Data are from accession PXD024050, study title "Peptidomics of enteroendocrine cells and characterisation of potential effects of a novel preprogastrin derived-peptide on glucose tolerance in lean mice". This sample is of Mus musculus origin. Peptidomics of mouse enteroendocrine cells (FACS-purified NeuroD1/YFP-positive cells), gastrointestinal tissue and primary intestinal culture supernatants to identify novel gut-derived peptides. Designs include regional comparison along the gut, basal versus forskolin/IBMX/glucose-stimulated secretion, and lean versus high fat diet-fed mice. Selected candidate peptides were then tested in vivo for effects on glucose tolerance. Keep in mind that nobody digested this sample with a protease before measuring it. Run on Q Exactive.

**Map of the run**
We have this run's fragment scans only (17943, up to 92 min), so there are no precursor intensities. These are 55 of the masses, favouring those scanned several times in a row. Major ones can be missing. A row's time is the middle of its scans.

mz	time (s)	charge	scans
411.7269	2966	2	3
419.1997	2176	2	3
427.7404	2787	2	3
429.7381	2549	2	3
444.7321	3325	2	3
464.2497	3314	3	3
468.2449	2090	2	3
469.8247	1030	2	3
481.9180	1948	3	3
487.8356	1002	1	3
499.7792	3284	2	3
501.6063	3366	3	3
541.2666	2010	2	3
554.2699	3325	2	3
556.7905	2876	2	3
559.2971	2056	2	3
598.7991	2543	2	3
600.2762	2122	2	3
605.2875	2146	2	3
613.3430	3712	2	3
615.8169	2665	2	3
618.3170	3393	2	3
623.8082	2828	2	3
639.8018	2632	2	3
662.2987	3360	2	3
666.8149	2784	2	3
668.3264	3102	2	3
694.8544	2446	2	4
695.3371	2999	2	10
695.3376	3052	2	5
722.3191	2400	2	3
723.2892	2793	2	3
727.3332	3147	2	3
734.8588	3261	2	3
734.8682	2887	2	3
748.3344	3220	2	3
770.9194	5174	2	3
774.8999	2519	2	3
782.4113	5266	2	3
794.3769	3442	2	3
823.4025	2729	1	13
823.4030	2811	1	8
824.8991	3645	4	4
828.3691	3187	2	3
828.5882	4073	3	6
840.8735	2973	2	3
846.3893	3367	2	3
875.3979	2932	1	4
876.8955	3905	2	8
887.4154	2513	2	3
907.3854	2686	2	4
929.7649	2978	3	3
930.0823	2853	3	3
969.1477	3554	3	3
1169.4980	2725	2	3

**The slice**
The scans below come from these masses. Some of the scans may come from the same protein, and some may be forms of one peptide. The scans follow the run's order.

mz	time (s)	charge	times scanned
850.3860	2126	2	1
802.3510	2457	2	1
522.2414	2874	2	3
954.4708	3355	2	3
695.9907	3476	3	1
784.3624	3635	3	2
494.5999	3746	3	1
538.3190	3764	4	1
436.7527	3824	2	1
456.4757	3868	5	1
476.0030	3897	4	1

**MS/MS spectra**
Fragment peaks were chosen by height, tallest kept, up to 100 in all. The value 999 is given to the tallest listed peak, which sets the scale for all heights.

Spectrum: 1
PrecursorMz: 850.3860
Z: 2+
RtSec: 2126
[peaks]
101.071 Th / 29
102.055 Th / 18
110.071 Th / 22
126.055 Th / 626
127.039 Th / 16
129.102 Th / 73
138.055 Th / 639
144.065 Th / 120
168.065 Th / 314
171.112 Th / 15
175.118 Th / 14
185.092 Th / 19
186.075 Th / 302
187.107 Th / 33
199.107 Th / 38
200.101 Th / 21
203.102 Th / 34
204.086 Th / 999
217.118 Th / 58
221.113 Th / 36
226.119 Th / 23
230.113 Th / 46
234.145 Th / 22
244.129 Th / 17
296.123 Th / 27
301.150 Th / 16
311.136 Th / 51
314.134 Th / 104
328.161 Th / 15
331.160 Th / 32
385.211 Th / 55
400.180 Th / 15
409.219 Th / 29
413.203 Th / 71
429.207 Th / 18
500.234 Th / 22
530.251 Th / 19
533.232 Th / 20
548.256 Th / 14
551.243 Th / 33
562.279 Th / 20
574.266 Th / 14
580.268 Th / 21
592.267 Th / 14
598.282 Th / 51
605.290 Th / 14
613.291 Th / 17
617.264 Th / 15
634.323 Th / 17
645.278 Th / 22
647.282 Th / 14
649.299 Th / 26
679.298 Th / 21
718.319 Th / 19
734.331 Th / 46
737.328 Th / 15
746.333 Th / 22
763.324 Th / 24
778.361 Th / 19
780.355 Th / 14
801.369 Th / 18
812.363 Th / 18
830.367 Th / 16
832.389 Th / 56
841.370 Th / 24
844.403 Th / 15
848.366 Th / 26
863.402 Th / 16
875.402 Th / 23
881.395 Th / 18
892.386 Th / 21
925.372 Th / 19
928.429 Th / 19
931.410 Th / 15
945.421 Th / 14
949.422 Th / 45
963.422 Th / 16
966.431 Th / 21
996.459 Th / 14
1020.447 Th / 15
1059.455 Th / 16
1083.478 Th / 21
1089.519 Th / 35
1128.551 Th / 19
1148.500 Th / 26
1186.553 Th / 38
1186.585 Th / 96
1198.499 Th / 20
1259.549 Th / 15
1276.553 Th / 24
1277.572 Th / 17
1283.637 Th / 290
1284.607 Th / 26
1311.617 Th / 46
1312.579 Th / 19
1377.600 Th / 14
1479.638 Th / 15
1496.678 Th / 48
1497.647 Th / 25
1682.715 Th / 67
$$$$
Best match: GMGQKDSYVGDEAQSK
Conf.: high, 90%
Source protein: Actin, cytoplasmic 1 (Actb, P60710) (or a close relative)
Peak assignments: 101.071 (imm. Q), 102.055 (imm. E), 129.102 (y1-H2O), 217.118 (y2-NH3), 234.145 (y2), 562.279 (y5), 617.264 (b6), 734.331 (y7), 841.370 (precursor-H2O^2), 949.422 (b9-NH3), 966.431 (b9), 996.459 (y9), 1083.478 (y10), 1198.499 (y11)

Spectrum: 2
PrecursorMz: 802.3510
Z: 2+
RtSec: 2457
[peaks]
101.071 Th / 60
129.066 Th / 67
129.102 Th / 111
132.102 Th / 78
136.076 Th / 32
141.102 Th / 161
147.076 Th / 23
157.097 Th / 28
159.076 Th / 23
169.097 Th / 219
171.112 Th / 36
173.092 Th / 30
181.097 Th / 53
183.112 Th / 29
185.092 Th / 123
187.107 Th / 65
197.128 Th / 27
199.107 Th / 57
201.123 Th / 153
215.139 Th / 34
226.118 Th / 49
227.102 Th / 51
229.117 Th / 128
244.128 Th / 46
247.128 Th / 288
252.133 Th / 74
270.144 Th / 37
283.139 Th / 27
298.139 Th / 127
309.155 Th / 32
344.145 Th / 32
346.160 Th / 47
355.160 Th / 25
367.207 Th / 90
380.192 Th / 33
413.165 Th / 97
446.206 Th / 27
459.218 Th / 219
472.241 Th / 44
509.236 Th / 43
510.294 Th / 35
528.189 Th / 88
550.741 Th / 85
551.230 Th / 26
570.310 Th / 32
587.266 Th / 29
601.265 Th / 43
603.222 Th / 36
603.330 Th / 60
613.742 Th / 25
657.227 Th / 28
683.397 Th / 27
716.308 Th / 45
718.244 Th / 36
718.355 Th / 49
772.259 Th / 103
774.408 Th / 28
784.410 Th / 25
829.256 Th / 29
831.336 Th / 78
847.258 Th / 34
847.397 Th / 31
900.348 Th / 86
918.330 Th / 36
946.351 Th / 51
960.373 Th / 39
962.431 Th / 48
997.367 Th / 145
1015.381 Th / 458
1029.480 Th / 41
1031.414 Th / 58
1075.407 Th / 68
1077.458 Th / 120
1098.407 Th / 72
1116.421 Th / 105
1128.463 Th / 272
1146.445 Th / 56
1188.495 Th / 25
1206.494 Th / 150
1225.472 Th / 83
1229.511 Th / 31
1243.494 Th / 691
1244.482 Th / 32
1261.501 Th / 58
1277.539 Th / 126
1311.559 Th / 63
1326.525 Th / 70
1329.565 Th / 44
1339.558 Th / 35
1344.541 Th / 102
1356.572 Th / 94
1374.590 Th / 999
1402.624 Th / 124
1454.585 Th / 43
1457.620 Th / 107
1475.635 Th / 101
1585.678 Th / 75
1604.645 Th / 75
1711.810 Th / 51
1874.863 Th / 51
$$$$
Best match: GATPAEDDEDKDIDL
Conf.: very high, 99%
Source protein: Elongation factor 1-delta (Eef1d, P57776)
Peak assignments: 101.071 (a2), 129.066 (b2), 132.102 (y1), 229.117 (y2-H2O), 247.128 (y2), 252.133 (int ATP-H2O), 270.144 (int ATP), 298.139 (int PAE), 309.155 (b4-H2O), 344.145 (int DID), 380.192 (b5-H2O), 413.165 (int PAED), 472.241 (int DKDI), 509.236 (b6-H2O), 528.189 (int PAEDD), 603.330 (y5), 613.742 (b12-H2O^2), 718.355 (y6), 847.397 (y7), 962.431 (y8), 1077.458 (y9), 1188.495 (y10-H2O), 1206.494 (y10), 1244.482 (b12), 1277.539 (y11), 1339.558 (b13-H2O), 1356.572 (y12-H2O), 1374.590 (y12), 1454.585 (b14-H2O), 1457.620 (y13-H2O), 1475.635 (y13)

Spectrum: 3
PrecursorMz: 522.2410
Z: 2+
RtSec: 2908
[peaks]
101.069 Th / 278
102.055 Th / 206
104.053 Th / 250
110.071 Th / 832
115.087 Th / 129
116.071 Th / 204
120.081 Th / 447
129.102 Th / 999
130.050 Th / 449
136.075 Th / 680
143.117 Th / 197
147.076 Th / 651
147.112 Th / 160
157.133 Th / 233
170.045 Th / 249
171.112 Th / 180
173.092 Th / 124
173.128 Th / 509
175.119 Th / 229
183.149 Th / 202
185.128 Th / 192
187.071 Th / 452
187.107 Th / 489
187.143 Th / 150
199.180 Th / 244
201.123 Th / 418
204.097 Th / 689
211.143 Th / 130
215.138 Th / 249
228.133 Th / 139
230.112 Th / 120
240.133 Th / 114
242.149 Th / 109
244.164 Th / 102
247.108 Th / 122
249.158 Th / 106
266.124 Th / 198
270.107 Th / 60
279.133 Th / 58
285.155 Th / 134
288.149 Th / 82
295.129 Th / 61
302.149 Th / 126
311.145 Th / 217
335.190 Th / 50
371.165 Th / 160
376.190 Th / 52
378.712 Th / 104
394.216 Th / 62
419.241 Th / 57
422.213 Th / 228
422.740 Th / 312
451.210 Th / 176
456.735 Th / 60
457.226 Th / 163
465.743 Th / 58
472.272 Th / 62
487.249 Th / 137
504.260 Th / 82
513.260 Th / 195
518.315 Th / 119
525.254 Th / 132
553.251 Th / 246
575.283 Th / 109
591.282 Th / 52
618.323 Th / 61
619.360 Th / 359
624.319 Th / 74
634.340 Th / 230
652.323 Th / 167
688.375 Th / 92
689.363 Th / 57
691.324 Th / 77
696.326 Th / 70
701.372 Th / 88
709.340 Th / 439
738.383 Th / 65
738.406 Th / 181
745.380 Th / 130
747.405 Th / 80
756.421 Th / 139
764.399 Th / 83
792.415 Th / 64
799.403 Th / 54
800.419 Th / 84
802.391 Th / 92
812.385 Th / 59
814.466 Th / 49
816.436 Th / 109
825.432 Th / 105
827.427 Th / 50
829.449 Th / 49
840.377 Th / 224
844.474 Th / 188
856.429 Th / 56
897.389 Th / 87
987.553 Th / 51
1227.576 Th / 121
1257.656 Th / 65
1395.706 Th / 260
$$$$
Best match: HQGVMVGMGQ
Conf.: very high, 98%
Source protein: Actin, cytoplasmic 1 (Actb, P60710) (or a close relative)
Peak assignments: 104.053 (imm. M), 110.071 (imm. H), 130.050 (y1-NH3), 147.076 (y1), 187.071 (y2-NH3), 204.097 (y2), 266.124 (b2), 285.155 (int QGV), 394.216 (a4), 422.213 (b4), 553.251 (b5), 652.323 (b6), 691.324 (b7-H2O), 709.340 (b7), 812.385 (a8), 840.377 (b8)

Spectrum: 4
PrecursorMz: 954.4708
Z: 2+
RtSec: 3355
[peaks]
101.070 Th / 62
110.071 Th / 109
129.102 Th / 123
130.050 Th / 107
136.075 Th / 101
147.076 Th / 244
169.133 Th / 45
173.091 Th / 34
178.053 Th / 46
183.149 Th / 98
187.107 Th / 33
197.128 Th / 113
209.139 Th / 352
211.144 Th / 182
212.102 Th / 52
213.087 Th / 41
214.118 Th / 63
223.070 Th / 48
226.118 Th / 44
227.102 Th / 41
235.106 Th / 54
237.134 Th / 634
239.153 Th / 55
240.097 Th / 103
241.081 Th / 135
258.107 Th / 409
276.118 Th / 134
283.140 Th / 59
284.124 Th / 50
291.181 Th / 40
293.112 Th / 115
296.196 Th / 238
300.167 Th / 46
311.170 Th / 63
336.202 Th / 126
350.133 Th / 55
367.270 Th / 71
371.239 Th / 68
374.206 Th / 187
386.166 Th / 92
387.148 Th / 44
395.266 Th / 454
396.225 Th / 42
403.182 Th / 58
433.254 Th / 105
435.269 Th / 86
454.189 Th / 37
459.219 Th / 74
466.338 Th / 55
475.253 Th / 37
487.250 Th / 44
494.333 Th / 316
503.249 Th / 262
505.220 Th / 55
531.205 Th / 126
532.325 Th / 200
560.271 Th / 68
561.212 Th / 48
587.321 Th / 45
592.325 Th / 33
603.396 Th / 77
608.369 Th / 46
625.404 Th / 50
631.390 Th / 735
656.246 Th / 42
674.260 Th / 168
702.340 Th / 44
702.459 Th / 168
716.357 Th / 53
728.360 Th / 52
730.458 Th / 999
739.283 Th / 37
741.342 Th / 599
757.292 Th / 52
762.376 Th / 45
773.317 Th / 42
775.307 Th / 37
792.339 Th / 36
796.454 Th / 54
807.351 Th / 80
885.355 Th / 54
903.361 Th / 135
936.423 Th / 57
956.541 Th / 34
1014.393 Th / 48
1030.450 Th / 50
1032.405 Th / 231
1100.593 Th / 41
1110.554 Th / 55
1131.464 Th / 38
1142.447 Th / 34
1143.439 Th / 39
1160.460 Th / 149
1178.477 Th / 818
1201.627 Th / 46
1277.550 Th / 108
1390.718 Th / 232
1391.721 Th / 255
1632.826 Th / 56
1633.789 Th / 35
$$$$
Best match: HVPVVVVPEGSTSDTQEQ
Conf.: very high, 98%
Source protein: Dolichyl-diphosphooligosaccharide--protein glycosyltransferase subunit 2 (Rpn2, Q9DBG6)
Peak assignments: 101.070 (imm. Q), 110.071 (imm. H), 130.050 (y1-NH3), 147.076 (y1), 169.133 (int VP-CO), 197.128 (int VP), 209.139 (a2), 227.102 (int PE), 237.134 (b2), 258.107 (y2-H2O), 276.118 (y2), 284.124 (int PEG), 296.196 (int VPV), 386.166 (y3-H2O), 387.148 (y3-NH3), 395.266 (int VPVV), 433.254 (b4), 494.333 (int PVVVV), 505.220 (y4), 532.325 (b5), 592.325 (b12-H2O^2), 603.396 (a6), 631.390 (b6), 702.459 (a7), 730.458 (b7), 1160.460 (y11-H2O), 1178.477 (y11), 1277.550 (y12), 1632.826 (b16)

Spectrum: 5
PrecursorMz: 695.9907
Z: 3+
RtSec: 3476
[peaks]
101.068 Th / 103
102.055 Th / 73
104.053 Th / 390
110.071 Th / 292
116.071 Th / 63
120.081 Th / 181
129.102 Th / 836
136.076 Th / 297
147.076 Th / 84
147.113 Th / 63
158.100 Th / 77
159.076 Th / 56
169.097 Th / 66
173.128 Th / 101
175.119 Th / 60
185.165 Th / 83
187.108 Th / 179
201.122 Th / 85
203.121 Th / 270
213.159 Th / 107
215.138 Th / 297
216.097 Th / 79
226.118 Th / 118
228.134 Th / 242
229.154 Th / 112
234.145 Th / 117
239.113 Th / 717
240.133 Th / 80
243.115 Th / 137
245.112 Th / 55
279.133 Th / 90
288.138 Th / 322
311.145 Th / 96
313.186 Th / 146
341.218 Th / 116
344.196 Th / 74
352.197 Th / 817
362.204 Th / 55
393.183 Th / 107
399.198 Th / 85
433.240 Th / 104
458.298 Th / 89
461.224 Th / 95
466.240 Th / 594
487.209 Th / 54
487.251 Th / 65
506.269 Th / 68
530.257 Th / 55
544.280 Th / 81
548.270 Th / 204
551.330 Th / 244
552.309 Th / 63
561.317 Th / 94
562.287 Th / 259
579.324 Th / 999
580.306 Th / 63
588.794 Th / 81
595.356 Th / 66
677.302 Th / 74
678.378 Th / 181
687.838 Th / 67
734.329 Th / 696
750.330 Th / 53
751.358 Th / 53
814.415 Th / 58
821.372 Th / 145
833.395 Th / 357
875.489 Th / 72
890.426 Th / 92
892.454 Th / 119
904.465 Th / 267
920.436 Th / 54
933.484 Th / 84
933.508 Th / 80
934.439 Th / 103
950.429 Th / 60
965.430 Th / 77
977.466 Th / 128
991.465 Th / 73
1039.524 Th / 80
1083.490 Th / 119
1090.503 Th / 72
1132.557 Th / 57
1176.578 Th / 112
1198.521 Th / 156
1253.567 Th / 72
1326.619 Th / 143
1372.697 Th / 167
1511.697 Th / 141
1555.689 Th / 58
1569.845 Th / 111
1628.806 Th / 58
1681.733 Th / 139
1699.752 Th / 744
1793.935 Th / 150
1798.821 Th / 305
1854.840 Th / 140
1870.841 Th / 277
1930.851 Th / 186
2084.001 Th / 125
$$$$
Compared with scan 1, the neutral mass is about 386.19 Da heavier. Recurring here: scan 1's y2, y5, y7, y10 and y11.
Best match: GVMVGMGQKDSYVGDEAQSK
Conf.: very high, 99%
Source protein: Actin, cytoplasmic 1 (Actb, P60710) (or a close relative)
Peak assignments: 102.055 (imm. E), 104.053 (imm. M), 129.102 (a2), 136.076 (imm. Y), 147.113 (y1), 234.145 (y2), 288.138 (b3), 344.196 (y3-H2O), 362.204 (y3), 433.240 (y4), 544.280 (y5-H2O), 562.287 (y5), 677.302 (y6), 734.329 (y7), 833.395 (y8), 965.430 (y18^2), 1083.490 (y10), 1090.503 (b11), 1198.521 (y11), 1253.567 (b12), 1326.619 (y12), 1511.697 (y14), 1681.733 (y16-H2O), 1699.752 (y16), 1798.821 (y17)

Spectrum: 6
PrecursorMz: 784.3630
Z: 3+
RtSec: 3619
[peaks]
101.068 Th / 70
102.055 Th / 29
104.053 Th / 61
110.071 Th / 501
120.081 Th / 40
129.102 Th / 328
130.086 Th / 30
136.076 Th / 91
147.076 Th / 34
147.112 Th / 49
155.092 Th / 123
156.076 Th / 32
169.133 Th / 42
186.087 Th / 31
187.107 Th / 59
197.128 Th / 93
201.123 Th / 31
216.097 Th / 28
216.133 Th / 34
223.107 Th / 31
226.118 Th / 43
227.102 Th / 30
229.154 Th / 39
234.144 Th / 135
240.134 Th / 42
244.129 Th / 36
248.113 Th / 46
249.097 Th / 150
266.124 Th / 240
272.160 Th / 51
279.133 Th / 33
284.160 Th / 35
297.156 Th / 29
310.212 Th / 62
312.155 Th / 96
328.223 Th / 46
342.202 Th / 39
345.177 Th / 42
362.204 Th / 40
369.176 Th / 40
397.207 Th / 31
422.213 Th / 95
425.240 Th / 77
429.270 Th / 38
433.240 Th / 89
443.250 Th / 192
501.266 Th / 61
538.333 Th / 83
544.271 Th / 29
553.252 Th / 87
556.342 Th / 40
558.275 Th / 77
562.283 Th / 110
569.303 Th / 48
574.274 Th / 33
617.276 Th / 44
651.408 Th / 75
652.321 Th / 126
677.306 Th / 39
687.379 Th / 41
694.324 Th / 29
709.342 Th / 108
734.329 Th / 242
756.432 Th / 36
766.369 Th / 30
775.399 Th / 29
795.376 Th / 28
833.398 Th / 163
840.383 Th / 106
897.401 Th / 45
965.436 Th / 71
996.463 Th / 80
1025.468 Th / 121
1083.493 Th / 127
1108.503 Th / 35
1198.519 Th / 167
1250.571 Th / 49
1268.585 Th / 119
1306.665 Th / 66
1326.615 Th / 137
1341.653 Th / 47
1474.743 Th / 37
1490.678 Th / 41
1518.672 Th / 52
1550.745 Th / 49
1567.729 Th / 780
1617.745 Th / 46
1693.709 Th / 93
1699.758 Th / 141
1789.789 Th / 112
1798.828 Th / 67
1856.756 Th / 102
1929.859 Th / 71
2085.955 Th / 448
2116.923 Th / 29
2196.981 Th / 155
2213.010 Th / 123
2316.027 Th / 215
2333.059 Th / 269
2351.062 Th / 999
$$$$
Relative to scan 5, the neutral mass is about 265.12 Da heavier. The peaks in common include that scan's y7, y8, y10, y11, y12, y16, y17 and y18^2. Moved by the same mass: that scan's b3 to 553.252 (b5 here), b12 to 1518.672 (b14 here).
Best match: HQGVMVGMGQKDSYVGDEAQSK
Conf.: very high, 99%
Source protein: Actin, cytoplasmic 1 (Actb, P60710) (or a close relative)
Peak assignments: 102.055 (imm. E), 104.053 (imm. M), 110.071 (imm. H), 129.102 (y1-H2O), 130.086 (y1-NH3), 136.076 (imm. Y), 147.112 (y1), 186.087 (int QG), 216.097 (int QS), 216.133 (y2-H2O), 234.144 (y2), 244.129 (int KD), 248.113 (b2-H2O), 249.097 (b2-NH3), 266.124 (b2), 345.177 (y3-NH3), 362.204 (y3), 422.213 (b4), 433.240 (y4), 544.271 (y5-H2O), 553.252 (b5), 562.283 (y5), 652.321 (b6), 677.306 (y6), 709.342 (b7), 734.329 (y7), 833.398 (y8), 840.383 (b8), 897.401 (b9), 965.436 (y18^2), 996.463 (y9), 1025.468 (b10), 1083.493 (y10), 1198.519 (y11), 1250.571 (b12-H2O), 1268.585 (b12), 1326.615 (y12), 1490.678 (a14), 1518.672 (b14), 1617.745 (b15), 1699.758 (y16), 1789.789 (b17), 1798.828 (y17), 1929.859 (y18), 2085.955 (y20), 2196.981 (y21-NH3), 2351.062 (precursor)

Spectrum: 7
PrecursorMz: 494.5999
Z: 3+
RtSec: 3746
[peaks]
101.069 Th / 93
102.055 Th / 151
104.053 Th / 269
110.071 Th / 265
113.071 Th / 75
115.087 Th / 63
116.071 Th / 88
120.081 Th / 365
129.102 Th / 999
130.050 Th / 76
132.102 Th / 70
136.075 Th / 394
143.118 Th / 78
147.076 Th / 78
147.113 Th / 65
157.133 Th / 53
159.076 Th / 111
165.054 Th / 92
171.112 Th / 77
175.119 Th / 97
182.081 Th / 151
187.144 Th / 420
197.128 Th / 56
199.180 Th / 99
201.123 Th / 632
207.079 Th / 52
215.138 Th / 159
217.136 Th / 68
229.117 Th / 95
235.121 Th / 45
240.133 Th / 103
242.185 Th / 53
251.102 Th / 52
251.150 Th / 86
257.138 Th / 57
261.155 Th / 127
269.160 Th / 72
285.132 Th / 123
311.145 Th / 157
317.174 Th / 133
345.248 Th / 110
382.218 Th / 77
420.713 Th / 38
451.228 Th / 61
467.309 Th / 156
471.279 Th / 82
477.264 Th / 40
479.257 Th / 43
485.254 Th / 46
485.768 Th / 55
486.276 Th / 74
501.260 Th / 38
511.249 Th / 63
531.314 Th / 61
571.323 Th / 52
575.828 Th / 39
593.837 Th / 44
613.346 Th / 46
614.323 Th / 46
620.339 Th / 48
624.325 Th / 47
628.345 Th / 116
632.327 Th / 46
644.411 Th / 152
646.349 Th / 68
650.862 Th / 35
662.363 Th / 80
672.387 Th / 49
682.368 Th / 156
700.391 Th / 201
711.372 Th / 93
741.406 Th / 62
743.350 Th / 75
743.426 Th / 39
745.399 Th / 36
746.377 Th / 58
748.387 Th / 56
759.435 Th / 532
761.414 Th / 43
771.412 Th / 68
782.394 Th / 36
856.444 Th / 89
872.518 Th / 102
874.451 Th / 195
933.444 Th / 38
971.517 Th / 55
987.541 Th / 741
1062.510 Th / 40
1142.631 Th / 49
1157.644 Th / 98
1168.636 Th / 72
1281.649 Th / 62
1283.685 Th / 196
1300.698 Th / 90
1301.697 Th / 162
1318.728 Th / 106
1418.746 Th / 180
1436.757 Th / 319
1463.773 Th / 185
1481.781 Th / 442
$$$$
Best match: GTWRKAASLKSNY
Conf.: very high, 99%
Source protein: Large ribosomal subunit protein uL4 (Rpl4, Q9D8E6)
Peak assignments: 136.075 (imm. Y), 159.076 (b2), 182.081 (y1), 477.264 (b9-H2O^2), 486.276 (b9^2), 501.260 (b4), 511.249 (y4), 593.837 (b11^2), 624.325 (y5), 650.862 (b12^2), 662.363 (y11^2), 682.368 (b6-H2O), 700.391 (b6), 711.372 (y6), 743.426 (a7), 771.412 (b7), 782.394 (y7), 1168.636 (b11-H2O), 1283.685 (b12-NH3), 1300.698 (b12), 1481.781 (precursor)

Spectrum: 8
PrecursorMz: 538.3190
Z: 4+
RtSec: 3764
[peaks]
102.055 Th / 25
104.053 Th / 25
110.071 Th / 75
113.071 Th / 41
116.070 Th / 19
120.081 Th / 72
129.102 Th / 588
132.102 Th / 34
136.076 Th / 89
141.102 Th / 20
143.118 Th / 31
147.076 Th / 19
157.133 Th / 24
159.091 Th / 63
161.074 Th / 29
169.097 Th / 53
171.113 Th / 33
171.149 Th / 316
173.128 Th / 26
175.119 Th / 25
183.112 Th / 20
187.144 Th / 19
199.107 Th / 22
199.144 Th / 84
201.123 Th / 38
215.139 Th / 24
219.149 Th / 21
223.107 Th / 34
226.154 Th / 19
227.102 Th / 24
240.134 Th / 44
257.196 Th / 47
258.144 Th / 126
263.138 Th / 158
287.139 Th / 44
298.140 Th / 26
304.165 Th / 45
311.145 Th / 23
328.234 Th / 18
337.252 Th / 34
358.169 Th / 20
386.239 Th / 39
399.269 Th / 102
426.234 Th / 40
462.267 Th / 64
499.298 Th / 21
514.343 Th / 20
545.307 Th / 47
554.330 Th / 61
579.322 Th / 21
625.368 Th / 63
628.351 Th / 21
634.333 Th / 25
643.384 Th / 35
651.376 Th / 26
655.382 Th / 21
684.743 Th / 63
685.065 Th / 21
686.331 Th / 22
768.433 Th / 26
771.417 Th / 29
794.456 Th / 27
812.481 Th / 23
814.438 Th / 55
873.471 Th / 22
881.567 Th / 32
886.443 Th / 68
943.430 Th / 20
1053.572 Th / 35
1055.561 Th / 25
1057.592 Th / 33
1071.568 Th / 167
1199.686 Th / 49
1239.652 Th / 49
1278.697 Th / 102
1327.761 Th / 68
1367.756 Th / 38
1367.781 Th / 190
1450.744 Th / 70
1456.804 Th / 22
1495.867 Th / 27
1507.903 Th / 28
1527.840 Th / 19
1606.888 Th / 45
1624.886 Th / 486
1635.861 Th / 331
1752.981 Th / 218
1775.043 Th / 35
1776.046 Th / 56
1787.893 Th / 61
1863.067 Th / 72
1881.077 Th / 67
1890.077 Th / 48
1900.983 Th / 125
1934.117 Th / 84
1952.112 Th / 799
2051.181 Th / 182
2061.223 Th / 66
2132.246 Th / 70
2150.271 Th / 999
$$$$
Best match: VVAKKPAEKKPTTEEKKPAA
Conf.: very high, 99%
Source protein: Large ribosomal subunit protein uL4 (Rpl4, Q9D8E6)
Peak assignments: 102.055 (imm. E), 171.149 (a2), 199.144 (b2), 240.134 (y3-H2O), 258.144 (y3), 298.140 (int PAE), 328.234 (int AKK), 386.239 (y4), 426.234 (int KPAE), 514.343 (y5), 554.330 (int PAEKK), 625.368 (y6-H2O), 643.384 (y6), 651.376 (y18^3), 655.382 (y12-H2O^2), 686.331 (int PTTEEK), 873.471 (y8), 1053.572 (y10-H2O), 1071.568 (y10), 1327.761 (y12), 1456.804 (y13), 1507.903 (b14), 1527.840 (y14), 1606.888 (y15-H2O), 1624.886 (y15), 1752.981 (y16), 1863.067 (y17-H2O), 1881.077 (y17), 1934.117 (y18-H2O), 1952.112 (y18), 2051.181 (y19), 2061.223 (b19)

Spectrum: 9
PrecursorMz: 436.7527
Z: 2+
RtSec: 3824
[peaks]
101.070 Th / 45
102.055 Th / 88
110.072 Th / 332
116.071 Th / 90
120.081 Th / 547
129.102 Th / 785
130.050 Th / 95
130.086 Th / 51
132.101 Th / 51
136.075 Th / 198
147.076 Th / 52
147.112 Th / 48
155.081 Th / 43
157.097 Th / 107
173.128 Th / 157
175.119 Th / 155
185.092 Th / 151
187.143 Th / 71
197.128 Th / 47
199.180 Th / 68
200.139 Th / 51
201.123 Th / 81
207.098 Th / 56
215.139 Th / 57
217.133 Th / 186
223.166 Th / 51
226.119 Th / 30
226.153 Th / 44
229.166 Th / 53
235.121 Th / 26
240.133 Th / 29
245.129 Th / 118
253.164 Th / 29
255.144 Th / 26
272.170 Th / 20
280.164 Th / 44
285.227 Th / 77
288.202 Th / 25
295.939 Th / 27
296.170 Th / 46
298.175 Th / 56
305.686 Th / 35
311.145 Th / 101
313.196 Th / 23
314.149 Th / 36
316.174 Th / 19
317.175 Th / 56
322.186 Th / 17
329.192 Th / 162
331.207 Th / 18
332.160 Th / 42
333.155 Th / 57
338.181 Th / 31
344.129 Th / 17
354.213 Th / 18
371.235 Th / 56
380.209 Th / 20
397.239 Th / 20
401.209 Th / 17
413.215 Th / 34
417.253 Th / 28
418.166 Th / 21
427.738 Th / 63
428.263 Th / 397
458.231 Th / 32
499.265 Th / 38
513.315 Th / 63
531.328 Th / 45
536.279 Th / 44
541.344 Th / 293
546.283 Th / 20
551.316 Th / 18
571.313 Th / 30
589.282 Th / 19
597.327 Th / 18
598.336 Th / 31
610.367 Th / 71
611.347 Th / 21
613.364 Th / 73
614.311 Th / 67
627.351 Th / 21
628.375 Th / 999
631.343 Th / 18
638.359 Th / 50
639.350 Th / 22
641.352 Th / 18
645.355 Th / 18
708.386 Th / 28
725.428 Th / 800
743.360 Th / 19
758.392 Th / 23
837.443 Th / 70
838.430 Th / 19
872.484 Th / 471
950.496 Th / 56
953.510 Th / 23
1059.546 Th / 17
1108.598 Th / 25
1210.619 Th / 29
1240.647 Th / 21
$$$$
Best match: FPSIVGRP
Conf.: very high, 99%
Source protein: Actin, cytoplasmic 1 (Actb, P60710) (or a close relative)
Peak assignments: 116.071 (y1), 120.081 (imm. F), 129.102 (int VG-CO), 157.097 (int VG), 173.128 (int SI-CO), 185.092 (int PS), 201.123 (int SI), 217.133 (a2), 245.129 (b2), 255.144 (y2-NH3), 272.170 (y2), 280.164 (int PSI-H2O), 298.175 (int PSI), 305.686 (y6-H2O^2), 313.196 (int VGR), 314.149 (b3-H2O), 329.192 (y3), 332.160 (b3), 354.213 (y7-H2O^2), 428.263 (y4), 541.344 (y5), 610.367 (y6-H2O), 611.347 (y6-NH3), 628.375 (y6), 725.428 (y7)

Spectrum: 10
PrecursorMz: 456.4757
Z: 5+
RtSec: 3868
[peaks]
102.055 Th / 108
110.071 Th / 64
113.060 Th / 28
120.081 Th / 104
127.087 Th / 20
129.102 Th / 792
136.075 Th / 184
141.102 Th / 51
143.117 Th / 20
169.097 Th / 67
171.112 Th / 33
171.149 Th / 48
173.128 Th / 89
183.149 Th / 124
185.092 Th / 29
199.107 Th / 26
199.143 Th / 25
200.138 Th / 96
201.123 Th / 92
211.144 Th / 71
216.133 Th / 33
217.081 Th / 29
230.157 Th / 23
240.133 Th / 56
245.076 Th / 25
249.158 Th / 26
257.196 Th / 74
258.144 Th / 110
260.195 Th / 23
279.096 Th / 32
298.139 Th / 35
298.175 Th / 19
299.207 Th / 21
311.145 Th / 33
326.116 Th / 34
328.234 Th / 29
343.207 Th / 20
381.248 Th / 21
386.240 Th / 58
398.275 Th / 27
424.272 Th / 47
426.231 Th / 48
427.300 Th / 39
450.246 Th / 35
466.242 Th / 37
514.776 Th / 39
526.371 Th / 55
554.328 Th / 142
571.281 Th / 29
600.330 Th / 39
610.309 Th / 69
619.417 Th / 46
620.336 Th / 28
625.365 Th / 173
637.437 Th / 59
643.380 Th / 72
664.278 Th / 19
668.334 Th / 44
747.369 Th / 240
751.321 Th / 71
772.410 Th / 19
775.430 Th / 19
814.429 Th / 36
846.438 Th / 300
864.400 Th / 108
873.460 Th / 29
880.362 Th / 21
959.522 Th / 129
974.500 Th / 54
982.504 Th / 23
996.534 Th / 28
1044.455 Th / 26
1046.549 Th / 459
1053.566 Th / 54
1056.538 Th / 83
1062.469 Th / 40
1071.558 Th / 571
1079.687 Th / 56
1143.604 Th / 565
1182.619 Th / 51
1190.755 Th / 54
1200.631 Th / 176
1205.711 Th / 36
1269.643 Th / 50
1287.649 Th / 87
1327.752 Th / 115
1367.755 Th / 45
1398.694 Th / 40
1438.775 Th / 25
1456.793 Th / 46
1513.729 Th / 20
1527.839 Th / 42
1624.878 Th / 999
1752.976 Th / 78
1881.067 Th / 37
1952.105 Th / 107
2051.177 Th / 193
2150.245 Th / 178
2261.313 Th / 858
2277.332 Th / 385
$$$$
Compared with scan 8, this peptide measures about 128.10 Da heavier. The peaks in common include that scan's y12, y13, y14, y15, y16, y17, y18 and y19.
Best match: KVVAKKPAEKKPTTEEKKPAA
Conf.: very high, 99%
Source protein: Large ribosomal subunit protein uL4 (Rpl4, Q9D8E6)
Peak assignments: 102.055 (imm. E), 211.144 (b2-NH3), 240.133 (y3-H2O), 249.158 (y5-NH3^2), 258.144 (y3), 298.139 (int PAE), 299.207 (int VAK), 328.234 (int AKK), 381.248 (b4-NH3), 386.240 (y4), 398.275 (b4), 426.231 (int KPAE), 427.300 (int VAKK), 526.371 (b5), 554.328 (int PAEKK), 600.330 (y11^2), 625.365 (y6-H2O), 637.437 (b6-NH3), 643.380 (y6), 772.410 (y7), 873.460 (y8), 974.500 (y9), 1053.566 (y10-H2O), 1071.558 (y10), 1079.687 (b10), 1182.619 (y11-NH3), 1190.755 (b11-NH3), 1327.752 (y12), 1438.775 (y13-H2O), 1456.793 (y13), 1527.839 (y14), 1624.878 (y15), 1752.976 (y16), 1881.067 (y17), 1952.105 (y18), 2051.177 (y19), 2150.245 (y20)
Looks chimeric with: ISKQEYDESGPSIVHRKC[+57.0215]F (5+, m/z 456.83): 201.123 (b2), 326.116 (y2), 610.309 (y4), 747.369 (y5), 846.438 (y6), 864.400 (b7), 959.522 (y7), 1046.549 (y8), 1143.604 (y9), 1200.631 (y10), 1287.649 (y11)

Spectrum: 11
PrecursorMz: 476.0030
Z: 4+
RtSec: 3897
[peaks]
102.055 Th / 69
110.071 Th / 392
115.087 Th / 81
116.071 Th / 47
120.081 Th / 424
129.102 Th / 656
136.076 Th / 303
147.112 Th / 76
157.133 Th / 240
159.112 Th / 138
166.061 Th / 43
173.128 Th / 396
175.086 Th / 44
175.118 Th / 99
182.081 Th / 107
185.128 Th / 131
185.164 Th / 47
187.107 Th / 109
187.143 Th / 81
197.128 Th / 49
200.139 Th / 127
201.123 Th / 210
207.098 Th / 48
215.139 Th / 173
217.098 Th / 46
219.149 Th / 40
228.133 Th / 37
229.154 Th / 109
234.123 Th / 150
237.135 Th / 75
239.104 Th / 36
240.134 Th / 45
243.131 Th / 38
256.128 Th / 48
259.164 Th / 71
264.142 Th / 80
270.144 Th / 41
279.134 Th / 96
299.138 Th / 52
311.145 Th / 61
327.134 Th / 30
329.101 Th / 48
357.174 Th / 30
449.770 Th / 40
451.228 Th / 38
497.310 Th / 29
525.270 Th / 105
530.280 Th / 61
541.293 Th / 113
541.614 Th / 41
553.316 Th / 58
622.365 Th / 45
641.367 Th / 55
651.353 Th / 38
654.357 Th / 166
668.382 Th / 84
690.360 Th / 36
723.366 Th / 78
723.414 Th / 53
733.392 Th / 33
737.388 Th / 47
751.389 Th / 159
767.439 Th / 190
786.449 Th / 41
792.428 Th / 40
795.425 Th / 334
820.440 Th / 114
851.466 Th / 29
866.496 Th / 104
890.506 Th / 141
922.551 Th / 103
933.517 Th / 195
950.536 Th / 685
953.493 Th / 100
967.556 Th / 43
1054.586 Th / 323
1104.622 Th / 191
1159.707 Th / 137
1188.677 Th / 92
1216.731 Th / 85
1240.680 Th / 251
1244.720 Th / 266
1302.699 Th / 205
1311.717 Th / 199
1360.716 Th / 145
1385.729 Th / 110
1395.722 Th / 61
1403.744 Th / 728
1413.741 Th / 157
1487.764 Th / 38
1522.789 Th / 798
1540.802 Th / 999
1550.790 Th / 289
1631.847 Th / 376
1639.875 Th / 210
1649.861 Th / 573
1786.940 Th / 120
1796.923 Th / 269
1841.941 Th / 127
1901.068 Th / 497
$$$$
Best match: NFVHTNLRKNNRQPY
Conf.: very high, 99%
Source protein: Large ribosomal subunit protein uL4 (Rpl4, Q9D8E6)
Peak assignments: 110.071 (imm. H), 120.081 (imm. F), 136.076 (imm. Y), 182.081 (y1), 234.123 (a2), 279.134 (y2), 357.174 (b6^2), 820.440 (y13^2), 1302.699 (y10), 1385.729 (y11-H2O), 1403.744 (y11), 1522.789 (y12-H2O), 1540.802 (y12), 1639.875 (y13), 1786.940 (y14)
Looks chimeric with: LASVSTVLTSKYR (3+, m/z 475.61): 175.118 (y1), 185.128 (b2), 654.357 (y5), 767.439 (y6), 967.556 (y8), 1054.586 (y9), 1240.680 (y11), 1311.717 (y12)

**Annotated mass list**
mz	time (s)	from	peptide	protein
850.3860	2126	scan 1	GMGQKDSYVGDEAQSK	Actb (or a close relative)
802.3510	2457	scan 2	GATPAEDDEDKDIDL	Eef1d
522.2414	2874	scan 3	HQGVMVGMGQ	Actb (or a close relative)
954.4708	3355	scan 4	HVPVVVVPEGSTSDTQEQ	Rpn2
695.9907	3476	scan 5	GVMVGMGQKDSYVGDEAQSK	Actb (or a close relative)
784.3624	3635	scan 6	HQGVMVGMGQKDSYVGDEAQSK	Actb (or a close relative)
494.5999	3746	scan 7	GTWRKAASLKSNY	Rpl4
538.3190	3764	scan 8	VVAKKPAEKKPTTEEKKPAA	Rpl4
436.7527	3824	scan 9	FPSIVGRP	Actb (or a close relative)
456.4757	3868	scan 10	KVVAKKPAEKKPTTEEKKPAA	Rpl4
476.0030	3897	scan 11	NFVHTNLRKNNRQPY	Rpl4

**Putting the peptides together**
- Scans 1, 3, 5, 6 and 9: 5 peptides of Actin, cytoplasmic 1 (Actb, P60710). These scans cover residues 31-38 and 40-61 of its 375 residues. Each could also come from a close relative.
- Scans 7, 8, 10 and 11: 4 peptides of Large ribosomal subunit protein uL4 (Rpl4, Q9D8E6). These scans cover residues 38-52, 265-277 and 399-419 of its 419 residues.